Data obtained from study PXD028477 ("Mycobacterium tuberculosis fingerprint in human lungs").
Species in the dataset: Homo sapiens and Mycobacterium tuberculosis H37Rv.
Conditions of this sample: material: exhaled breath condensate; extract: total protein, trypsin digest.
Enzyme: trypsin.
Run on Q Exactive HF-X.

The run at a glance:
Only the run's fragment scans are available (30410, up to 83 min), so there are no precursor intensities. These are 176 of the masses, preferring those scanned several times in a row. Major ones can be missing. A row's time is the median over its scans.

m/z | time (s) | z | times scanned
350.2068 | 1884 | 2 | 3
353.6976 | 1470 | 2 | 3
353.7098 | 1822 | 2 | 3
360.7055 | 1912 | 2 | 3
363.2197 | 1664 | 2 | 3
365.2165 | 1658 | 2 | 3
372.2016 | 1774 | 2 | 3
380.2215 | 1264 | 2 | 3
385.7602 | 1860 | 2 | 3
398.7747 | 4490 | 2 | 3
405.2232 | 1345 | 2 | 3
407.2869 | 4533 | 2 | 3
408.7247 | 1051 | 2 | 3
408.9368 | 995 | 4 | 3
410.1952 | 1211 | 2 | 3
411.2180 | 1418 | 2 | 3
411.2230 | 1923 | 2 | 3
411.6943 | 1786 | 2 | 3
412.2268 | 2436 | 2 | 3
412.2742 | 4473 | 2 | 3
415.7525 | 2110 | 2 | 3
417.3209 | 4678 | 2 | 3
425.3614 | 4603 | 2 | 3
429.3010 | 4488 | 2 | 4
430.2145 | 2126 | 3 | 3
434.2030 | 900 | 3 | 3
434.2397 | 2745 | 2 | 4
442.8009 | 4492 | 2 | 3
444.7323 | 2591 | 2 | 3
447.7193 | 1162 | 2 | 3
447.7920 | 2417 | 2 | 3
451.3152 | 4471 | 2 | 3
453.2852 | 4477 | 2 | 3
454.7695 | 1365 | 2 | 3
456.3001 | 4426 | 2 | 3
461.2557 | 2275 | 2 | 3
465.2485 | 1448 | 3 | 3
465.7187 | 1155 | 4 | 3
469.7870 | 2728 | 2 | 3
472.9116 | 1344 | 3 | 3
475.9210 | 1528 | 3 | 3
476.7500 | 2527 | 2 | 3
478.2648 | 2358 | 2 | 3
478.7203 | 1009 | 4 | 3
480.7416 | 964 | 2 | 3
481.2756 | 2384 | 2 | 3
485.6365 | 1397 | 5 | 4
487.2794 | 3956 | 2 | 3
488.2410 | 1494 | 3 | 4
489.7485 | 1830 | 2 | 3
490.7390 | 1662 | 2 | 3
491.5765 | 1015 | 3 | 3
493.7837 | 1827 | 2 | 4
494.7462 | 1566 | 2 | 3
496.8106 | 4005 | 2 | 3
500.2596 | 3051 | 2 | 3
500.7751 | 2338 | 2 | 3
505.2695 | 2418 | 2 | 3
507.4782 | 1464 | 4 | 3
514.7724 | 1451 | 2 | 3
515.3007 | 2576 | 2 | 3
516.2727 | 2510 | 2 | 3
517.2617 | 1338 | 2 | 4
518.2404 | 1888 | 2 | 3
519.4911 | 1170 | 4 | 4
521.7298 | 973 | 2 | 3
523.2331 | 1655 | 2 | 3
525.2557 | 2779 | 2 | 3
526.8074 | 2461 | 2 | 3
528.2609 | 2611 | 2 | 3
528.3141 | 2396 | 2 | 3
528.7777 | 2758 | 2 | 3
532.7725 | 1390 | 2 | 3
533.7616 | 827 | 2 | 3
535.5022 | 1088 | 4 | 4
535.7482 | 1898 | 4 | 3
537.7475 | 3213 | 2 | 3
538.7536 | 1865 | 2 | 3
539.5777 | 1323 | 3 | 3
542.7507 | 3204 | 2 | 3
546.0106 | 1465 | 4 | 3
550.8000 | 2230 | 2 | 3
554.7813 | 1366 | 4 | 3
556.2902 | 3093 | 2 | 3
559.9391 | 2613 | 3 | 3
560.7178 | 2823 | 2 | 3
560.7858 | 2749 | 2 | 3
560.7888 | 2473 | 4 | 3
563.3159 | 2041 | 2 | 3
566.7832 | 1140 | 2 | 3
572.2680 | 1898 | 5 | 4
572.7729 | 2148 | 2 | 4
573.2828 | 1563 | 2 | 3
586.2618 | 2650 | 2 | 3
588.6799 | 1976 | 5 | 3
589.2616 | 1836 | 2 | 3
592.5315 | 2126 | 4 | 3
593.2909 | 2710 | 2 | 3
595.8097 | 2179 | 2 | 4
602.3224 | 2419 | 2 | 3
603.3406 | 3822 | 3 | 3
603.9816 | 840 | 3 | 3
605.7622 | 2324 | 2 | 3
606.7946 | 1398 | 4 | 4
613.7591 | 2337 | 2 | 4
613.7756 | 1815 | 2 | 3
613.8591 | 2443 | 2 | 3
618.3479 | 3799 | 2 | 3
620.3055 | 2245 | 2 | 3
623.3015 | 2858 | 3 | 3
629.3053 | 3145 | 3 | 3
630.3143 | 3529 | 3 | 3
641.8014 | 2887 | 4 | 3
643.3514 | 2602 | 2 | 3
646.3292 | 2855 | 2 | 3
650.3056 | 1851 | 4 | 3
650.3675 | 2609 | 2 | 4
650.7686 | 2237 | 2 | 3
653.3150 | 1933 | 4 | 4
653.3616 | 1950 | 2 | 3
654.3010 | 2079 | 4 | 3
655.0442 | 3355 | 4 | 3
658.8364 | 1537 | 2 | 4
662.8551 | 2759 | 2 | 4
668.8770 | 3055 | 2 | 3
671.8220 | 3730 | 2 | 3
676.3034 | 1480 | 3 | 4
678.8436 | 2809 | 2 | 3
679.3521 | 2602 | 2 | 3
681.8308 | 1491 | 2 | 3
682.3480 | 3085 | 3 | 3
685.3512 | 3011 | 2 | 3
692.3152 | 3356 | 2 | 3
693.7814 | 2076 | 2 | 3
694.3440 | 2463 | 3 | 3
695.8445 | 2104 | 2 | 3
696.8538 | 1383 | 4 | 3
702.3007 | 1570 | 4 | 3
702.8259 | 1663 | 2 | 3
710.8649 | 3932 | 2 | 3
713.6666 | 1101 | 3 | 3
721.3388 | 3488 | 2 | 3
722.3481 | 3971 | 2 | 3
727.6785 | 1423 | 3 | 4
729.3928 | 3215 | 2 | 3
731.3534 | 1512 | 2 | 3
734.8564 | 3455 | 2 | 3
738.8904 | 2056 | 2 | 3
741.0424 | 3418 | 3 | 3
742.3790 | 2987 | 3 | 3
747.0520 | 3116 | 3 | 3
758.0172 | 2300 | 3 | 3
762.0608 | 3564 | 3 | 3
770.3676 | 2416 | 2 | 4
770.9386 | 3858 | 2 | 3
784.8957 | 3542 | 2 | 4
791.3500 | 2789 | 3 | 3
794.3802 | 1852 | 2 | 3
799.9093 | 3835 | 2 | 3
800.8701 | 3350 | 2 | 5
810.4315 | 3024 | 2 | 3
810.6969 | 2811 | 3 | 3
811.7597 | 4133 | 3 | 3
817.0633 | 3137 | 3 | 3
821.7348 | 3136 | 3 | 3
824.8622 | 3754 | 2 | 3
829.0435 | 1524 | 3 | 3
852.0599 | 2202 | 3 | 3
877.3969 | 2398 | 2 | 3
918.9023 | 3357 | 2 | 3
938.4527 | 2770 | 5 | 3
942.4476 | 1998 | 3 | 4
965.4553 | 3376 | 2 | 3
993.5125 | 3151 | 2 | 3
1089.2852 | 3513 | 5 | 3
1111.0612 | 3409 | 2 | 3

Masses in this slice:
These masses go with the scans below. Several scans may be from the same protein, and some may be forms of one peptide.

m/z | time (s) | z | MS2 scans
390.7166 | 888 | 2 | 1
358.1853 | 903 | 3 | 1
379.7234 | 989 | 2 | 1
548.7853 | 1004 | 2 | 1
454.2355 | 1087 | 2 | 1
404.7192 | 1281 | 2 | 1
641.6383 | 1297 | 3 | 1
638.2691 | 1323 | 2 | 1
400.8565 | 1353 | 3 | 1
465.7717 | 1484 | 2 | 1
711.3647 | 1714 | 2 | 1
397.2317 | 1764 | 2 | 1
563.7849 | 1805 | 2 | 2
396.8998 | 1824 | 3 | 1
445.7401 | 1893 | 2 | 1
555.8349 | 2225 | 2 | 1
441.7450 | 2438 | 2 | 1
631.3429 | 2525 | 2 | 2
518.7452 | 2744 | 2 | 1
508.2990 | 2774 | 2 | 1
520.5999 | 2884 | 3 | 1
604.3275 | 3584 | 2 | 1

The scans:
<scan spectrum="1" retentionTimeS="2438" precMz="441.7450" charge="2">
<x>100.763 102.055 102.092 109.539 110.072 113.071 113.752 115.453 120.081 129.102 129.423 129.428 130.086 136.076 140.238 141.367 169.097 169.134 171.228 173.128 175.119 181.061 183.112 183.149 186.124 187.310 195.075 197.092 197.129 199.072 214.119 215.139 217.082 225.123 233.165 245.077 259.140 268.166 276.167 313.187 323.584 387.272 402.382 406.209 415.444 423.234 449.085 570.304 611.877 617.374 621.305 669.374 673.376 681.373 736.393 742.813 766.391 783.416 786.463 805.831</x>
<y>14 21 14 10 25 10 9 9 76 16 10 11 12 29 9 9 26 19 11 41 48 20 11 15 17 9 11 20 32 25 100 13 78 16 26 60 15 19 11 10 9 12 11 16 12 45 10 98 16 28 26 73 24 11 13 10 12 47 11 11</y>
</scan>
Putative peptide: VNVFFTR (secure)
From: Probable short chain alcohol dehydrogenase/reductase (Rv3057c, I6YB11)
Marked peaks: immonium F (120.081) | y1 (175.119) | a2 (186.124) | b2-NH3 (197.092) | b2 (214.119) | y2-NH3 (259.140) | y2 (276.167) | b3 (313.187) | y3-NH3 (406.209) | y3 (423.234) | y4 (570.304) | y5 (669.374) | y6-NH3 (766.391) | y6 (783.416)

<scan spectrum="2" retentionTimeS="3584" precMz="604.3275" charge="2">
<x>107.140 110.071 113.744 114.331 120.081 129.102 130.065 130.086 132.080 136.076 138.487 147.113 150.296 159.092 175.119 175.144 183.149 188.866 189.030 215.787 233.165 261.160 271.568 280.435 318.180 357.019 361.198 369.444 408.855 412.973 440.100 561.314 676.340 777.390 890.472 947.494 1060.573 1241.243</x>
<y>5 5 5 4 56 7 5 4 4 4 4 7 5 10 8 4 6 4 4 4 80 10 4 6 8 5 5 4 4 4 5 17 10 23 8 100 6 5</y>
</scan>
Putative peptide: FIGLTDTVWR (secure)
From: Histidinol-phosphatase (hisN, P95189)
Marked peaks: immonium F (120.081) | immonium W (159.092) | y1 (175.119) | a2 (233.165) | b2 (261.160) | b3 (318.180) | y2 (361.198) | y4 (561.314) | y5 (676.340) | y6 (777.390) | y7 (890.472) | y8 (947.494) | y9 (1060.573)

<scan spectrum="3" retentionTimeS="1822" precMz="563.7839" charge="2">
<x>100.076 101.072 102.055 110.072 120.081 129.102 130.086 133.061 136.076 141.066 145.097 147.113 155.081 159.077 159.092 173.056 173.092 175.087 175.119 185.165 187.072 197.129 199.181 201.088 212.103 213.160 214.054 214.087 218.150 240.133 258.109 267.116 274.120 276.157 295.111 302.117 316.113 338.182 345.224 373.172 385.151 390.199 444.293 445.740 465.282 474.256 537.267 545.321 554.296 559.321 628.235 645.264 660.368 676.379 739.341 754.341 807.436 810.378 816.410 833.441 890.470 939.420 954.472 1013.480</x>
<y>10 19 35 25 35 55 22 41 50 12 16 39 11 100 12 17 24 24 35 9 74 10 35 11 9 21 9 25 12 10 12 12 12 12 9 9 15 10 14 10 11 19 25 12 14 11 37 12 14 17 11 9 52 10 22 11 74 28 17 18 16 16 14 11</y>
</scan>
Putative peptide: ATM[Oxidation]FTDVAVR (secure)
From: Long-chain-fatty-acid--CoA ligase FadD13 (fadD13, P9WQ37)
Marked peaks: immonium F (120.081) | a2 (145.097) | b2-H2O (155.081) | b2 (173.092) | y1 (175.119) | b3-H2O (302.117) | y3 (345.224) | y4 (444.293) | y5 (559.321) | y6 (660.368) | y7 (807.436) | y8-CH4SO (890.470) | y8 (954.472)

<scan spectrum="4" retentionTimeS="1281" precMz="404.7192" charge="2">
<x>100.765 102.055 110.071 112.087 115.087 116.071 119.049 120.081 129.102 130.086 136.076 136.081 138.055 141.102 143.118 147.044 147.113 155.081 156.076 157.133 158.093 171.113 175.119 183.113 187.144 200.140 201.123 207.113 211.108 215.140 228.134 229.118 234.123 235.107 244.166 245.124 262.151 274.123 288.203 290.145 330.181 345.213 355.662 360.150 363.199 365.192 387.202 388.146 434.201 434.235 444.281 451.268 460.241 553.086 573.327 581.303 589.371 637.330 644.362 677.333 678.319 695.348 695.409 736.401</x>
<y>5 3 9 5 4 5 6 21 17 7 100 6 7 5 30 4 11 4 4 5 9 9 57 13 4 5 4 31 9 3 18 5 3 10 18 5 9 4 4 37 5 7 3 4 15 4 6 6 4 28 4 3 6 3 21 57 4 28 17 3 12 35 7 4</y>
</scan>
Putative peptide: INFATSR (secure)
From: Putative cystathionine beta-lyase (Rv2294, P9WQ83)
Marked peaks: immonium R-NH3 (112.087) | immonium F (120.081) | y1-NH3 (158.093) | y1 (175.119) | a2 (200.140) | b2-NH3 (211.108) | b2 (228.134) | y2-NH3 (245.124) | y2 (262.151) | y3 (363.199) | int(NFAT) (434.201) | y4 (434.235) | y5 (581.303) | y6-H2O (677.333) | y6-NH3 (678.319) | y6 (695.348)

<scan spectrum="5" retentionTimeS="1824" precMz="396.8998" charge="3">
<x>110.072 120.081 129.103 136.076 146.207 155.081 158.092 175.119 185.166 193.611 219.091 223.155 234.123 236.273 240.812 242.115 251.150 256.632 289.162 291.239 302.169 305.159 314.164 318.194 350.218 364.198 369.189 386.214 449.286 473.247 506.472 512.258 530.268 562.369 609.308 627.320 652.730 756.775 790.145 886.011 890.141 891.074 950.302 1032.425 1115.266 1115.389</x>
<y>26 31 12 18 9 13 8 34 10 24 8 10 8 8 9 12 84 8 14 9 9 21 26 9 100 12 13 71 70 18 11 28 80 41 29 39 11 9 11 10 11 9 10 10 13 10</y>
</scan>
Putative peptide: LHVVLPGSPNR (secure)
From: Probable fatty acid synthase Fas (Fatty acid synthetase) (fas, P95029)
Marked peaks: immonium H (110.072) | int(PG) (155.081) | y1-NH3 (158.092) | y1 (175.119) | y3++ (193.611) | a2 (223.155) | int(PGS) (242.115) | b2 (251.150) | y5-H2O++ (256.632) | y2 (289.162) | y6-H2O++ (305.159) | y6++ (314.164) | b3 (350.218) | y3-NH3 (369.189) | y3 (386.214) | b4 (449.286) | y4 (473.247) | y5-H2O (512.258) | y5 (530.268) | b5 (562.369) | y6-H2O (609.308) | y6 (627.320)

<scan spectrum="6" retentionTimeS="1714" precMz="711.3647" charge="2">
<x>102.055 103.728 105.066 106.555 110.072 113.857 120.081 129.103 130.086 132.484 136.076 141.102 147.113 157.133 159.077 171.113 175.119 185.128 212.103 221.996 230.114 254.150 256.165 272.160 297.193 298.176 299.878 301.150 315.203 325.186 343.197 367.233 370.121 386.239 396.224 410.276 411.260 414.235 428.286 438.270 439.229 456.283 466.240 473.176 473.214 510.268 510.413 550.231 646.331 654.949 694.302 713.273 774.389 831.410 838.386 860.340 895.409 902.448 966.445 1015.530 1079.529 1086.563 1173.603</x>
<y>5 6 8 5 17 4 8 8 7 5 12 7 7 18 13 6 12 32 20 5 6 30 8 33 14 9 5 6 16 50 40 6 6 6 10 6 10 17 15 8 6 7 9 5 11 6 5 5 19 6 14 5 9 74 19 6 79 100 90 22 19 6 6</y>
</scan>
Putative peptide: LASAIAGGAPM[Oxidation]YQR (secure)
From: Probable fatty acid synthase Fas (Fatty acid synthetase) (fas, P95029)
Marked peaks: immonium Y (136.076) | a2 (157.133) | int(AS) (159.077) | y1 (175.119) | b2 (185.128) | int(ASA-H2O) (212.103) | int(ASA) (230.114) | b3-H2O (254.150) | int(AIA) (256.165) | b3 (272.160) | a4 (315.203) | b4-H2O (325.186) | b4 (343.197) | a5 (428.286) | b5-H2O (438.270) | b5 (456.283) | y3 (466.240) | y5-CH4SO (646.331) | y7-CH4SO (774.389) | y8-CH4SO (831.410) | y7 (838.386) | y8 (895.409) | y9-CH4SO (902.448) | y9 (966.445) | y10-CH4SO (1015.530) | y10 (1079.529) | y11-CH4SO (1086.563) | y12-CH4SO (1173.603)

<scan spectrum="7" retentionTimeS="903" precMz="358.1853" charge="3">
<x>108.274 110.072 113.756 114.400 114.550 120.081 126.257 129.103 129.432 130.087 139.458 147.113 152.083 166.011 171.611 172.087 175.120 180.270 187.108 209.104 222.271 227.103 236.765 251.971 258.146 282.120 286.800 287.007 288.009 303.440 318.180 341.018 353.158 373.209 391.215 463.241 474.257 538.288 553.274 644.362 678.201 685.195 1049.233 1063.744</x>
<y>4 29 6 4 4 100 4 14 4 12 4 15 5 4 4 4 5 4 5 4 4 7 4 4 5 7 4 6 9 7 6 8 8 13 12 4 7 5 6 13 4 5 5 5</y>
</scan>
Putative peptide: FSGHAVTPEK (secure)
From: Probable short chain alcohol dehydrogenase/reductase (Rv3057c, I6YB11)
Marked peaks: immonium H (110.072) | immonium F (120.081) | y1-H2O (129.103) | y1-NH3 (130.087) | y1 (147.113) | y3++ (187.108) | int(HA) (209.104) | int(PE) (227.103) | y2-H2O (258.146) | int(SGH) (282.120) | int(SGHA) (353.158) | y3 (373.209) | y7++ (391.215) | y9++ (463.241) | y4 (474.257) | y6 (644.362)

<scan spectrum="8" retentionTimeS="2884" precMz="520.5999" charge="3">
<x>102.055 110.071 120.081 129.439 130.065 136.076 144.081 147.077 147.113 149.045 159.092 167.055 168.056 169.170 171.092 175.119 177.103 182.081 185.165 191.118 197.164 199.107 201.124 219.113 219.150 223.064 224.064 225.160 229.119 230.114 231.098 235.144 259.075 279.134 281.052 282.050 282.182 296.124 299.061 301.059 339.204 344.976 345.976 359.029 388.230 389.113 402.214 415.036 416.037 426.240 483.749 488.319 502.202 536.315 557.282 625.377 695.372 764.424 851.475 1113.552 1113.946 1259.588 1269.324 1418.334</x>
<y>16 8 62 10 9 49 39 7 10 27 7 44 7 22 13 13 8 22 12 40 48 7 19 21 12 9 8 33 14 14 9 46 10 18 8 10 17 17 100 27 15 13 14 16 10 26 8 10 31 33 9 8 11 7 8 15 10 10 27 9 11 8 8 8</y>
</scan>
Putative peptide: AFVEFDPEHTVIR (probable)
From: Probable fatty acid synthase Fas (Fatty acid synthetase) (fas, P95029)
Marked peaks: immonium E (102.055) | immonium H (110.071) | immonium F (120.081) | y1 (175.119) | a2 (191.118) | b2 (219.113) | y7++ (426.240) | y8++ (483.749) | y4 (488.319) | y9++ (557.282) | y5 (625.377) | y7 (851.475)

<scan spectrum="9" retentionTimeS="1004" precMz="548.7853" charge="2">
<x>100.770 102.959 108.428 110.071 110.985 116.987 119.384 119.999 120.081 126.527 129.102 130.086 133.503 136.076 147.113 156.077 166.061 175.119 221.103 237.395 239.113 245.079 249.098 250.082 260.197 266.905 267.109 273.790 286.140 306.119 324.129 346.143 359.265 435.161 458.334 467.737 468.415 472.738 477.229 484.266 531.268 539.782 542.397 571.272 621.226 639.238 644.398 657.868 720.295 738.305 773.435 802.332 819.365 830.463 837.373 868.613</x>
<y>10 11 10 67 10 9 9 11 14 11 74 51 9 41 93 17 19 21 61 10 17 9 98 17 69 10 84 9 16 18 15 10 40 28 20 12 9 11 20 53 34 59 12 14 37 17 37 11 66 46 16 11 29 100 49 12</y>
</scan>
Putative peptide: EHGEGEVVIK (secure)
From: Long-chain-fatty-acid--CoA ligase FadD13 (fadD13, P9WQ37)
Marked peaks: immonium H (110.071) | y1-H2O (129.102) | y1-NH3 (130.086) | y1 (147.113) | a2 (239.113) | b2-H2O (249.098) | y2 (260.197) | b2 (267.109) | int(GEV) (286.140) | b3-H2O (306.119) | b3 (324.129) | y3 (359.265) | b4-H2O (435.161) | y4 (458.334) | y9++ (484.266) | prec-H2O++ (539.782) | b6-H2O (621.226) | b6 (639.238) | y6 (644.398) | b7-H2O (720.295) | b7 (738.305) | y7 (773.435) | b8-H2O (819.365) | y8 (830.463) | b8 (837.373)

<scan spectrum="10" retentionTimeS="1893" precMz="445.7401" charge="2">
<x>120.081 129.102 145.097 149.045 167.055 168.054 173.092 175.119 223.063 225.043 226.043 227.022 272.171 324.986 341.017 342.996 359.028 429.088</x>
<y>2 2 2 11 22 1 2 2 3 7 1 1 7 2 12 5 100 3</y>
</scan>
Putative peptide: TALFADPR (probable)
From: Galactan 5-O-arabinofuranosyltransferase (aftA, P9WN03)
Marked peaks: immonium F (120.081) | a2 (145.097) | b2 (173.092) | y1 (175.119) | y2 (272.171)

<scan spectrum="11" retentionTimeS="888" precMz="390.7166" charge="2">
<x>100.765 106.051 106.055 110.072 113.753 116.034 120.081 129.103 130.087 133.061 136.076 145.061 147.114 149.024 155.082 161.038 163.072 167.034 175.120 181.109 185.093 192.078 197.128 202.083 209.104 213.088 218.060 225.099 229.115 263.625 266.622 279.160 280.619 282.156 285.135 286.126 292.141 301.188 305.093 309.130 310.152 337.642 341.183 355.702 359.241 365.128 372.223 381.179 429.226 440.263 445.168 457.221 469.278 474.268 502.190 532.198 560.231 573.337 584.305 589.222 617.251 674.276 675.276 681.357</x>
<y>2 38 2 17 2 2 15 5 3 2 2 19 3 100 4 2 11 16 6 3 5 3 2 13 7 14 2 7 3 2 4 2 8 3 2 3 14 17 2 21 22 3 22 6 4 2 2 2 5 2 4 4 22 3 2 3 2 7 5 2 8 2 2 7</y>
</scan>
Putative peptide: VPDPAPGK (secure)
From: Conserved protein (Rv0801, O06633)
Marked peaks: y1-H2O (129.103) | y1-NH3 (130.087) | y1 (147.114) | b2 (197.128) | y3 (301.188) | y7++ (341.183) | y4 (372.223) | y5 (469.278) | y6 (584.305) | y7 (681.357)

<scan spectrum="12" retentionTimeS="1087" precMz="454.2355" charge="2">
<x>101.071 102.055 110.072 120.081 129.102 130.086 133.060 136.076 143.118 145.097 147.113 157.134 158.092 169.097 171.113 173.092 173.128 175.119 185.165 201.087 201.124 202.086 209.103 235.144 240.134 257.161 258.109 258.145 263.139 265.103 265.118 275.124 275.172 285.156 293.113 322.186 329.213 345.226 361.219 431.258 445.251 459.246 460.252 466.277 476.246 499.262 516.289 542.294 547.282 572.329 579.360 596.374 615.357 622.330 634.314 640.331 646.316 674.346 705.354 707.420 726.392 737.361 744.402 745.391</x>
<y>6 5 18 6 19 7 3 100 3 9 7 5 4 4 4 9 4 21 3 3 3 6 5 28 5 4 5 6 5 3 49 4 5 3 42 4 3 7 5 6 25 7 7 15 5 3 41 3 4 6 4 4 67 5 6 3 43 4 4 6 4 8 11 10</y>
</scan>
Putative peptide: YEVAGGGVR (secure)
From: Possible oxidoreductase (Rv2263, O53537)
Marked peaks: immonium E (102.055) | immonium Y (136.076) | int(VA-CO) (143.118) | y1-NH3 (158.092) | int(VA) (171.113) | y1 (175.119) | y2-NH3 (257.161) | a2 (265.118) | int(VAGG) (285.156) | b2 (293.113) | y5 (445.251) | y6-NH3 (499.262) | y6 (516.289) | y7 (615.357) | y8-H2O (726.392) | y8 (744.402)
Probably mixed in: LAHHLIDQGVQK [z=3] - y1 (147.113) | y2 (275.172) | b3 (322.186) | y4 (431.258) | b4 (459.246) | b5 (572.329) | y6 (674.346)

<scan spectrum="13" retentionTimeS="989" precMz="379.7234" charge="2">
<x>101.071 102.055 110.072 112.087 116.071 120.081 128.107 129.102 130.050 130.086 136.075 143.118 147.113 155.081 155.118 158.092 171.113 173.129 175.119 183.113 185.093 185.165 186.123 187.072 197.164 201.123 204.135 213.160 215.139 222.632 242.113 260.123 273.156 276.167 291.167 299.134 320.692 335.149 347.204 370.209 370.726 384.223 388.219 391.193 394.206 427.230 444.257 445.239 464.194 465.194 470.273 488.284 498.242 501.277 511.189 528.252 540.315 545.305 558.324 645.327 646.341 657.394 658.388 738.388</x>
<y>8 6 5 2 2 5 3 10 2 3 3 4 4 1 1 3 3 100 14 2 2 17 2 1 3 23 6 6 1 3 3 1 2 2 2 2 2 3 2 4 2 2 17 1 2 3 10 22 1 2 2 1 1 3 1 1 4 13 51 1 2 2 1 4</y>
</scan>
Putative peptide: TVLGPSGK (secure)
From: Probable fatty acid synthase Fas (Fatty acid synthetase) (fas, P95029)
Marked peaks: y1-H2O (129.102) | y1-NH3 (130.086) | int(LG-CO) (143.118) | y1 (147.113) | int(GP) (155.081) | int(LG) (171.113) | a2 (173.129) | b2-H2O (183.113) | int(PS) (185.093) | int(VL-CO) (185.165) | y2-H2O (186.123) | b2 (201.123) | y2 (204.135) | int(VL) (213.160) | int(GPS) (242.113) | y3-H2O (273.156) | y3 (291.167) | int(GPSG) (299.134) | y4-H2O (370.209) | y4 (388.219) | y5-H2O (427.230) | y5 (445.239) | y6-H2O (540.315) | y6 (558.324) | y7 (657.394)

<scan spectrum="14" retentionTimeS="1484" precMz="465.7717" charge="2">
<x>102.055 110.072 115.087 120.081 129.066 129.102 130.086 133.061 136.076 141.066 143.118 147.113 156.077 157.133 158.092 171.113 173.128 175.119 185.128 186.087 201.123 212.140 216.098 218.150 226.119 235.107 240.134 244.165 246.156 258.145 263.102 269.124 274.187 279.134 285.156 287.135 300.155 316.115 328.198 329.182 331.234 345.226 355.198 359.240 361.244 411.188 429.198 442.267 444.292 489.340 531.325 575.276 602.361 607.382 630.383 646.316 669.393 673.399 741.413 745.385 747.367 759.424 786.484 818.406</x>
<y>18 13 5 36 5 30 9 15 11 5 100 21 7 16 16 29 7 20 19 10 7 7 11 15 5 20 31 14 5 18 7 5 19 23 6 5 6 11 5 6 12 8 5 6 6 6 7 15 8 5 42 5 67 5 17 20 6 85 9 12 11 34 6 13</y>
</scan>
Putative peptide: GSIAASVVAR (secure)
From: Probable fatty acid synthase Fas (Fatty acid synthetase) (fas, P95029)
Marked peaks: y1-NH3 (158.092) | y1 (175.119) | b3-H2O (240.134) | y2 (246.156) | b3 (258.145) | y3-NH3 (328.198) | b4 (329.182) | y3 (345.226) | y4 (444.292) | y5 (531.325) | y6 (602.361) | y7 (673.399) | y8 (786.484)

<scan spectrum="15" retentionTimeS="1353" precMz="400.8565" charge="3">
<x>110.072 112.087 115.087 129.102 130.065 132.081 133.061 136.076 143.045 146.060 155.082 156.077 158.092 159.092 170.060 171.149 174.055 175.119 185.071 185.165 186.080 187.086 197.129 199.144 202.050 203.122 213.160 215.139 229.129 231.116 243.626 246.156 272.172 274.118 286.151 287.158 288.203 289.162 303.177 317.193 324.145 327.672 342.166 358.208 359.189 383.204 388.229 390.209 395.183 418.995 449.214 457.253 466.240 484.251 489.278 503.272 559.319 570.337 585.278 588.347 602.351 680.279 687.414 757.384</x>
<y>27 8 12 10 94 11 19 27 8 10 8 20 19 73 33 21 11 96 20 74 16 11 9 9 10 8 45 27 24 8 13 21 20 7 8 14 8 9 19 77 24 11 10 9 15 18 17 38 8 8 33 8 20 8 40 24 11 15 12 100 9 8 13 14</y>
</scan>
Putative peptide: WHAESSWAAR (secure)
From: Probable fatty acid synthase Fas (Fatty acid synthetase) (fas, P95029)
Marked peaks: immonium H (110.072) | immonium R-NH3 (112.087) | y1-NH3 (158.092) | immonium W (159.092) | y1 (175.119) | y2-NH3 (229.129) | y4-NH3++ (243.626) | y2 (246.156) | y3 (317.193) | b2 (324.145) | b3 (395.183) | y4 (503.272) | b6-H2O (680.279)

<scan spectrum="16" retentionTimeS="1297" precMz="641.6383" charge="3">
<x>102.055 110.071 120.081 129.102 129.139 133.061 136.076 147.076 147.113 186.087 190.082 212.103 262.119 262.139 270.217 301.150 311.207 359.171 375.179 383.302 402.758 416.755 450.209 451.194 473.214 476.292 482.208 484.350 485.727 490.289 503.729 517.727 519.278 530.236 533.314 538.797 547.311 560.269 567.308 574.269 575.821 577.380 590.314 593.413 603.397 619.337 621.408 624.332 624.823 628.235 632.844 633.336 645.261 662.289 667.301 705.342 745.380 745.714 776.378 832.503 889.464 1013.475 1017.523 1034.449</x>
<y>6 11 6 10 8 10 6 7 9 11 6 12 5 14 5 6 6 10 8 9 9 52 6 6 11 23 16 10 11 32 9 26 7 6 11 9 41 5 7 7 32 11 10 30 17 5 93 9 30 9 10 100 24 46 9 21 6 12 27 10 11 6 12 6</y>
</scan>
Putative peptide: GGAM[Oxidation]GHLHEGALADAASVDK (secure)
From: Probable fatty acid synthase Fas (Fatty acid synthetase) (fas, P95029)
Marked peaks: immonium E (102.055) | immonium H (110.071) | y1-H2O (129.102) | y1 (147.113) | b3 (186.087) | y2 (262.139) | b10++ (482.208) | b11++ (517.727) | y5 (519.278) | b12++ (574.269) | y6 (590.314) | b14++ (667.301) | y7 (705.342) | y8 (776.378) | y9 (889.464) | y11 (1017.523) | b11 (1034.449)

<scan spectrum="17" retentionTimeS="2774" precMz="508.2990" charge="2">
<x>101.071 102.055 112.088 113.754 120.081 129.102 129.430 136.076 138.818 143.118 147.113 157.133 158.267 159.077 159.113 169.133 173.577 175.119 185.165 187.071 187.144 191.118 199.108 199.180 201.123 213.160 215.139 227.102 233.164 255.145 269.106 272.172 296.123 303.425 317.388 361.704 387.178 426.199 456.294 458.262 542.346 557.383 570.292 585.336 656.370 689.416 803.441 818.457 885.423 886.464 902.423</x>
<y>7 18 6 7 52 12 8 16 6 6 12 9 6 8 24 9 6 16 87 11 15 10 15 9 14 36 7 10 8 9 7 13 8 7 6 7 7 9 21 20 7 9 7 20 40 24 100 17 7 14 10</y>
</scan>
Putative peptide: VIFAEAIPR (secure)
From: Long-chain-fatty-acid--CoA ligase FadD13 (fadD13, P9WQ37)
Marked peaks: immonium E (102.055) | immonium R-NH3 (112.088) | immonium F (120.081) | y1 (175.119) | a2 (185.165) | b2 (213.160) | y2-NH3 (255.145) | y2 (272.172) | y4 (456.294) | y5 (585.336) | y6 (656.370) | y7 (803.441)

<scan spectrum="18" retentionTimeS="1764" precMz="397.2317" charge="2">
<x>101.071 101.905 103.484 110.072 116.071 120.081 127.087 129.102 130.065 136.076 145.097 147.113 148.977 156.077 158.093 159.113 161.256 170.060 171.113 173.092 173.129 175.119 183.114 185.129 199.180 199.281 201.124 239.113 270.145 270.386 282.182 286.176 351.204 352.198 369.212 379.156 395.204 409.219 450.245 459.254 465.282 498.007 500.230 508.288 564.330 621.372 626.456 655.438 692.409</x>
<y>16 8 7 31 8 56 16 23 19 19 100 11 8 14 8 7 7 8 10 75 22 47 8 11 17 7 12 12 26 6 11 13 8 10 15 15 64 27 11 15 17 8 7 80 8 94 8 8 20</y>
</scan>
Putative peptide: TALLGYR (probable)
From: Uncharacterized protein Rv1342c (Rv1342c, P9WM19)
Marked peaks: immonium Y (136.076) | a2 (145.097) | y1-NH3 (158.093) | int(LG) (171.113) | b2 (173.092) | y1 (175.119) | int(AL) (185.129) | b3 (286.176) | y3 (395.204) | y4 (508.288) | y5 (621.372) | y6 (692.409)

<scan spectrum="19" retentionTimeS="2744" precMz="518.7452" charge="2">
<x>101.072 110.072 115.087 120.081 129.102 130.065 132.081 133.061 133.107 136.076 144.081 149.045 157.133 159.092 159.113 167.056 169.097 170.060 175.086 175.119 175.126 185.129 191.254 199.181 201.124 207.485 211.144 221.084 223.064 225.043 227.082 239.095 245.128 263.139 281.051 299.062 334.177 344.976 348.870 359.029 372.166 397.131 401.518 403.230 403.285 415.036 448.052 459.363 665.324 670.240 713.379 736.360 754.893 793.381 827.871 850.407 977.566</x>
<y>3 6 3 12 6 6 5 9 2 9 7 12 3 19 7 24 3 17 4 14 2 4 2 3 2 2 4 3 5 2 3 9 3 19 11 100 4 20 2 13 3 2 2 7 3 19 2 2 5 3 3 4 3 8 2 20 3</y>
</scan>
Putative peptide: WGGAFDLDR (secure)
From: PGL/p-HBAD biosynthesis glycosyltransferase Rv2957 (Rv2957, P9WMX7)
Marked peaks: immonium F (120.081) | immonium W (159.092) | y1 (175.119) | b4 (372.166) | y3 (403.230) | y5 (665.324) | y6 (736.360) | y7 (793.381) | y8 (850.407)

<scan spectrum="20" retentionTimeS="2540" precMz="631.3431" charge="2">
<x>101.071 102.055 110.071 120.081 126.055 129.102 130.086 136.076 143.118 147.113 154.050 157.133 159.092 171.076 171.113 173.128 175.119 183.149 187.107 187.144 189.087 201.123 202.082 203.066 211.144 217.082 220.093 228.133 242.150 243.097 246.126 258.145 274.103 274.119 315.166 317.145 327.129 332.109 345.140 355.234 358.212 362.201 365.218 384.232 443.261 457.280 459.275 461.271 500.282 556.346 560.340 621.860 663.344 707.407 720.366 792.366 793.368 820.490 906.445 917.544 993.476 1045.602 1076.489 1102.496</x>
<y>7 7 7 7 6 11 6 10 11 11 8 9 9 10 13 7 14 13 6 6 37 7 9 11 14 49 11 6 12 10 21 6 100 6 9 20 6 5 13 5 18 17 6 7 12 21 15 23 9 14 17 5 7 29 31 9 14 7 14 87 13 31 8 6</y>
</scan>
Putative peptide: SEGAPLFVVSQK (secure)
From: Probable fatty acid synthase Fas (Fatty acid synthetase) (fas, P95029)
Marked peaks: immonium Q (101.071) | immonium E (102.055) | immonium F (120.081) | y1-H2O (129.102) | y1-NH3 (130.086) | y1 (147.113) | int(PL-CO) (183.149) | int(VS) (187.107) | a2 (189.087) | int(PL) (211.144) | b2 (217.082) | y2-NH3 (258.145) | b3 (274.103) | int(VSQ) (315.166) | a4 (317.145) | b4-H2O (327.129) | b4 (345.140) | int(PLF) (358.212) | y3 (362.201) | y4-H2O (443.261) | int(PLFV) (457.280) | y8++ (459.275) | y4 (461.271) | int(PLFVV) (556.346) | y5 (560.340) | y6 (707.407) | y7 (820.490) | y8 (917.544) | y10 (1045.602)

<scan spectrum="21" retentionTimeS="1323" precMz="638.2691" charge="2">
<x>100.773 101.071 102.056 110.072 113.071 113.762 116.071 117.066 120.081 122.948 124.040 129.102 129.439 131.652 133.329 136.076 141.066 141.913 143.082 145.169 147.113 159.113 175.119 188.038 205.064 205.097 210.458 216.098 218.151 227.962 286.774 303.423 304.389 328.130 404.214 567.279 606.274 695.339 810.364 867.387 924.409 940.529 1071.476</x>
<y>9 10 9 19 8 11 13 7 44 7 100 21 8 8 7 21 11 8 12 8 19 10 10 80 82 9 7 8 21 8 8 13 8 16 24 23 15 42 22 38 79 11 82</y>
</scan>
Putative peptide: GM[Oxidation]FGGDGAYGEAK (secure)
From: Probable fatty acid synthase Fas (Fatty acid synthetase) (fas, P95029)
Marked peaks: immonium E (102.056) | immonium F (120.081) | y1-H2O (129.102) | immonium Y (136.076) | b2-CH4SO (141.066) | y1 (147.113) | b2 (205.064) | int(FG) (205.097) | y2 (218.151) | y4 (404.214) | y5 (567.279) | prec-CH4SO++ (606.274) | y7 (695.339) | y8 (810.364) | y9 (867.387) | y10 (924.409) | y11 (1071.476)

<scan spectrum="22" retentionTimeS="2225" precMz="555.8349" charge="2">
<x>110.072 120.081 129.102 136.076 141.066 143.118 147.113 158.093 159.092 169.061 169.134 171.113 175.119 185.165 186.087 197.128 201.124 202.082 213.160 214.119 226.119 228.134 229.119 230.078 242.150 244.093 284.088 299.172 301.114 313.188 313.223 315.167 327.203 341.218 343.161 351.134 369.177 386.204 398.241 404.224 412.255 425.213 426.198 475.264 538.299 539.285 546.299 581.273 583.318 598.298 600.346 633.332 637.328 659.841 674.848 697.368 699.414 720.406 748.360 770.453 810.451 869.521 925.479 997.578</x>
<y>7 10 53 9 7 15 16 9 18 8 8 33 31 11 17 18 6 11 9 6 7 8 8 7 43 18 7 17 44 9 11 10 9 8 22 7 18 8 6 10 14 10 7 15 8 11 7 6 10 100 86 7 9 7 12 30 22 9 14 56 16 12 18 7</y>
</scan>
Putative peptide: LGAVAVPINTR (secure)
From: Long-chain-fatty-acid--CoA ligase FadD13 (fadD13, P9WQ37)
Marked peaks: a2 (143.118) | y1-NH3 (158.093) | b2 (171.113) | y1 (175.119) | int(GAV) (228.134) | b3 (242.150) | int(GAVA) (299.172) | a4 (313.223) | b4 (341.218) | b5 (412.255) | y5-NH3 (583.318) | y5 (600.346) | y6 (699.414) | y7 (770.453) | y8 (869.521) | y10 (997.578)
Probably mixed in: GILLHADPVDSAAATGR [z=3] - y4 (404.224) | y5 (475.264) | y6 (546.299) | y7 (633.332) | b7 (720.406) | y8 (748.360)

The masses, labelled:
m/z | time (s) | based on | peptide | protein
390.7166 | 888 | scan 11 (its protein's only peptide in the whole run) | VPDPAPGK | Conserved protein (O06633) (rests on one peptide)
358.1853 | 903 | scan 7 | FSGHAVTPEK | Probable short chain alcohol dehydrogenase/reductase (I6YB11)
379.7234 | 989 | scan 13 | TVLGPSGK | fas
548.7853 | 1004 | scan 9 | EHGEGEVVIK | fadD13
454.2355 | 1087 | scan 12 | YEVAGGGVR | Possible oxidoreductase (O53537)
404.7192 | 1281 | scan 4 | INFATSR | Rv2294
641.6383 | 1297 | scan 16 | GGAM[Oxidation]GHLHEGALADAASVDK | fas
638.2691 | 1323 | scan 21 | GM[Oxidation]FGGDGAYGEAK | fas
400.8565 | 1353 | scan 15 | WHAESSWAAR | fas
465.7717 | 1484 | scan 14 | GSIAASVVAR | fas
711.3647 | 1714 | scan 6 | LASAIAGGAPM[Oxidation]YQR | fas
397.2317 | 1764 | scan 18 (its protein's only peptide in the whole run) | TALLGYR | Rv1342c (rests on one peptide)
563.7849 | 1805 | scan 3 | ATM[Oxidation]FTDVAVR | fadD13
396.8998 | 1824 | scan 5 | LHVVLPGSPNR | fas
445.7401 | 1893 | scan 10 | TALFADPR | aftA
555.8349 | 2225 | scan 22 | LGAVAVPINTR | fadD13
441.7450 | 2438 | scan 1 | VNVFFTR | Probable short chain alcohol dehydrogenase/reductase (I6YB11)
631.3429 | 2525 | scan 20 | SEGAPLFVVSQK | fas
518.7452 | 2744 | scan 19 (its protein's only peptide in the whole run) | WGGAFDLDR | Rv2957 (rests on one peptide)
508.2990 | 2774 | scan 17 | VIFAEAIPR | fadD13
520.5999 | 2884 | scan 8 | AFVEFDPEHTVIR | fas
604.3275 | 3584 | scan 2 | FIGLTDTVWR | hisN

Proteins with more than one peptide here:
- Scans 1 and 7: 2 peptides of Probable short chain alcohol dehydrogenase/reductase (Rv3057c, I6YB11). These scans cover residues 223-232 and 275-281 of its 287 residues.
- Scans 3, 9, 17 and 22: 4 peptides of Long-chain-fatty-acid--CoA ligase FadD13 (fadD13, P9WQ37). These scans cover residues 77-87, 328-337, 345-354 and 474-482 of its 503 residues.
- Scans 5, 6, 8, 13, 14, 15, 16, 20 and 21: 9 peptides of Probable fatty acid synthase Fas (Fatty acid synthetase) (fas, P95029). These scans cover residues 1866-1873, 1912-1931, 2127-2136, 2267-2290, 2300-2309, 2559-2571, 2897-2908 and 3021-3034 of its 3069 residues.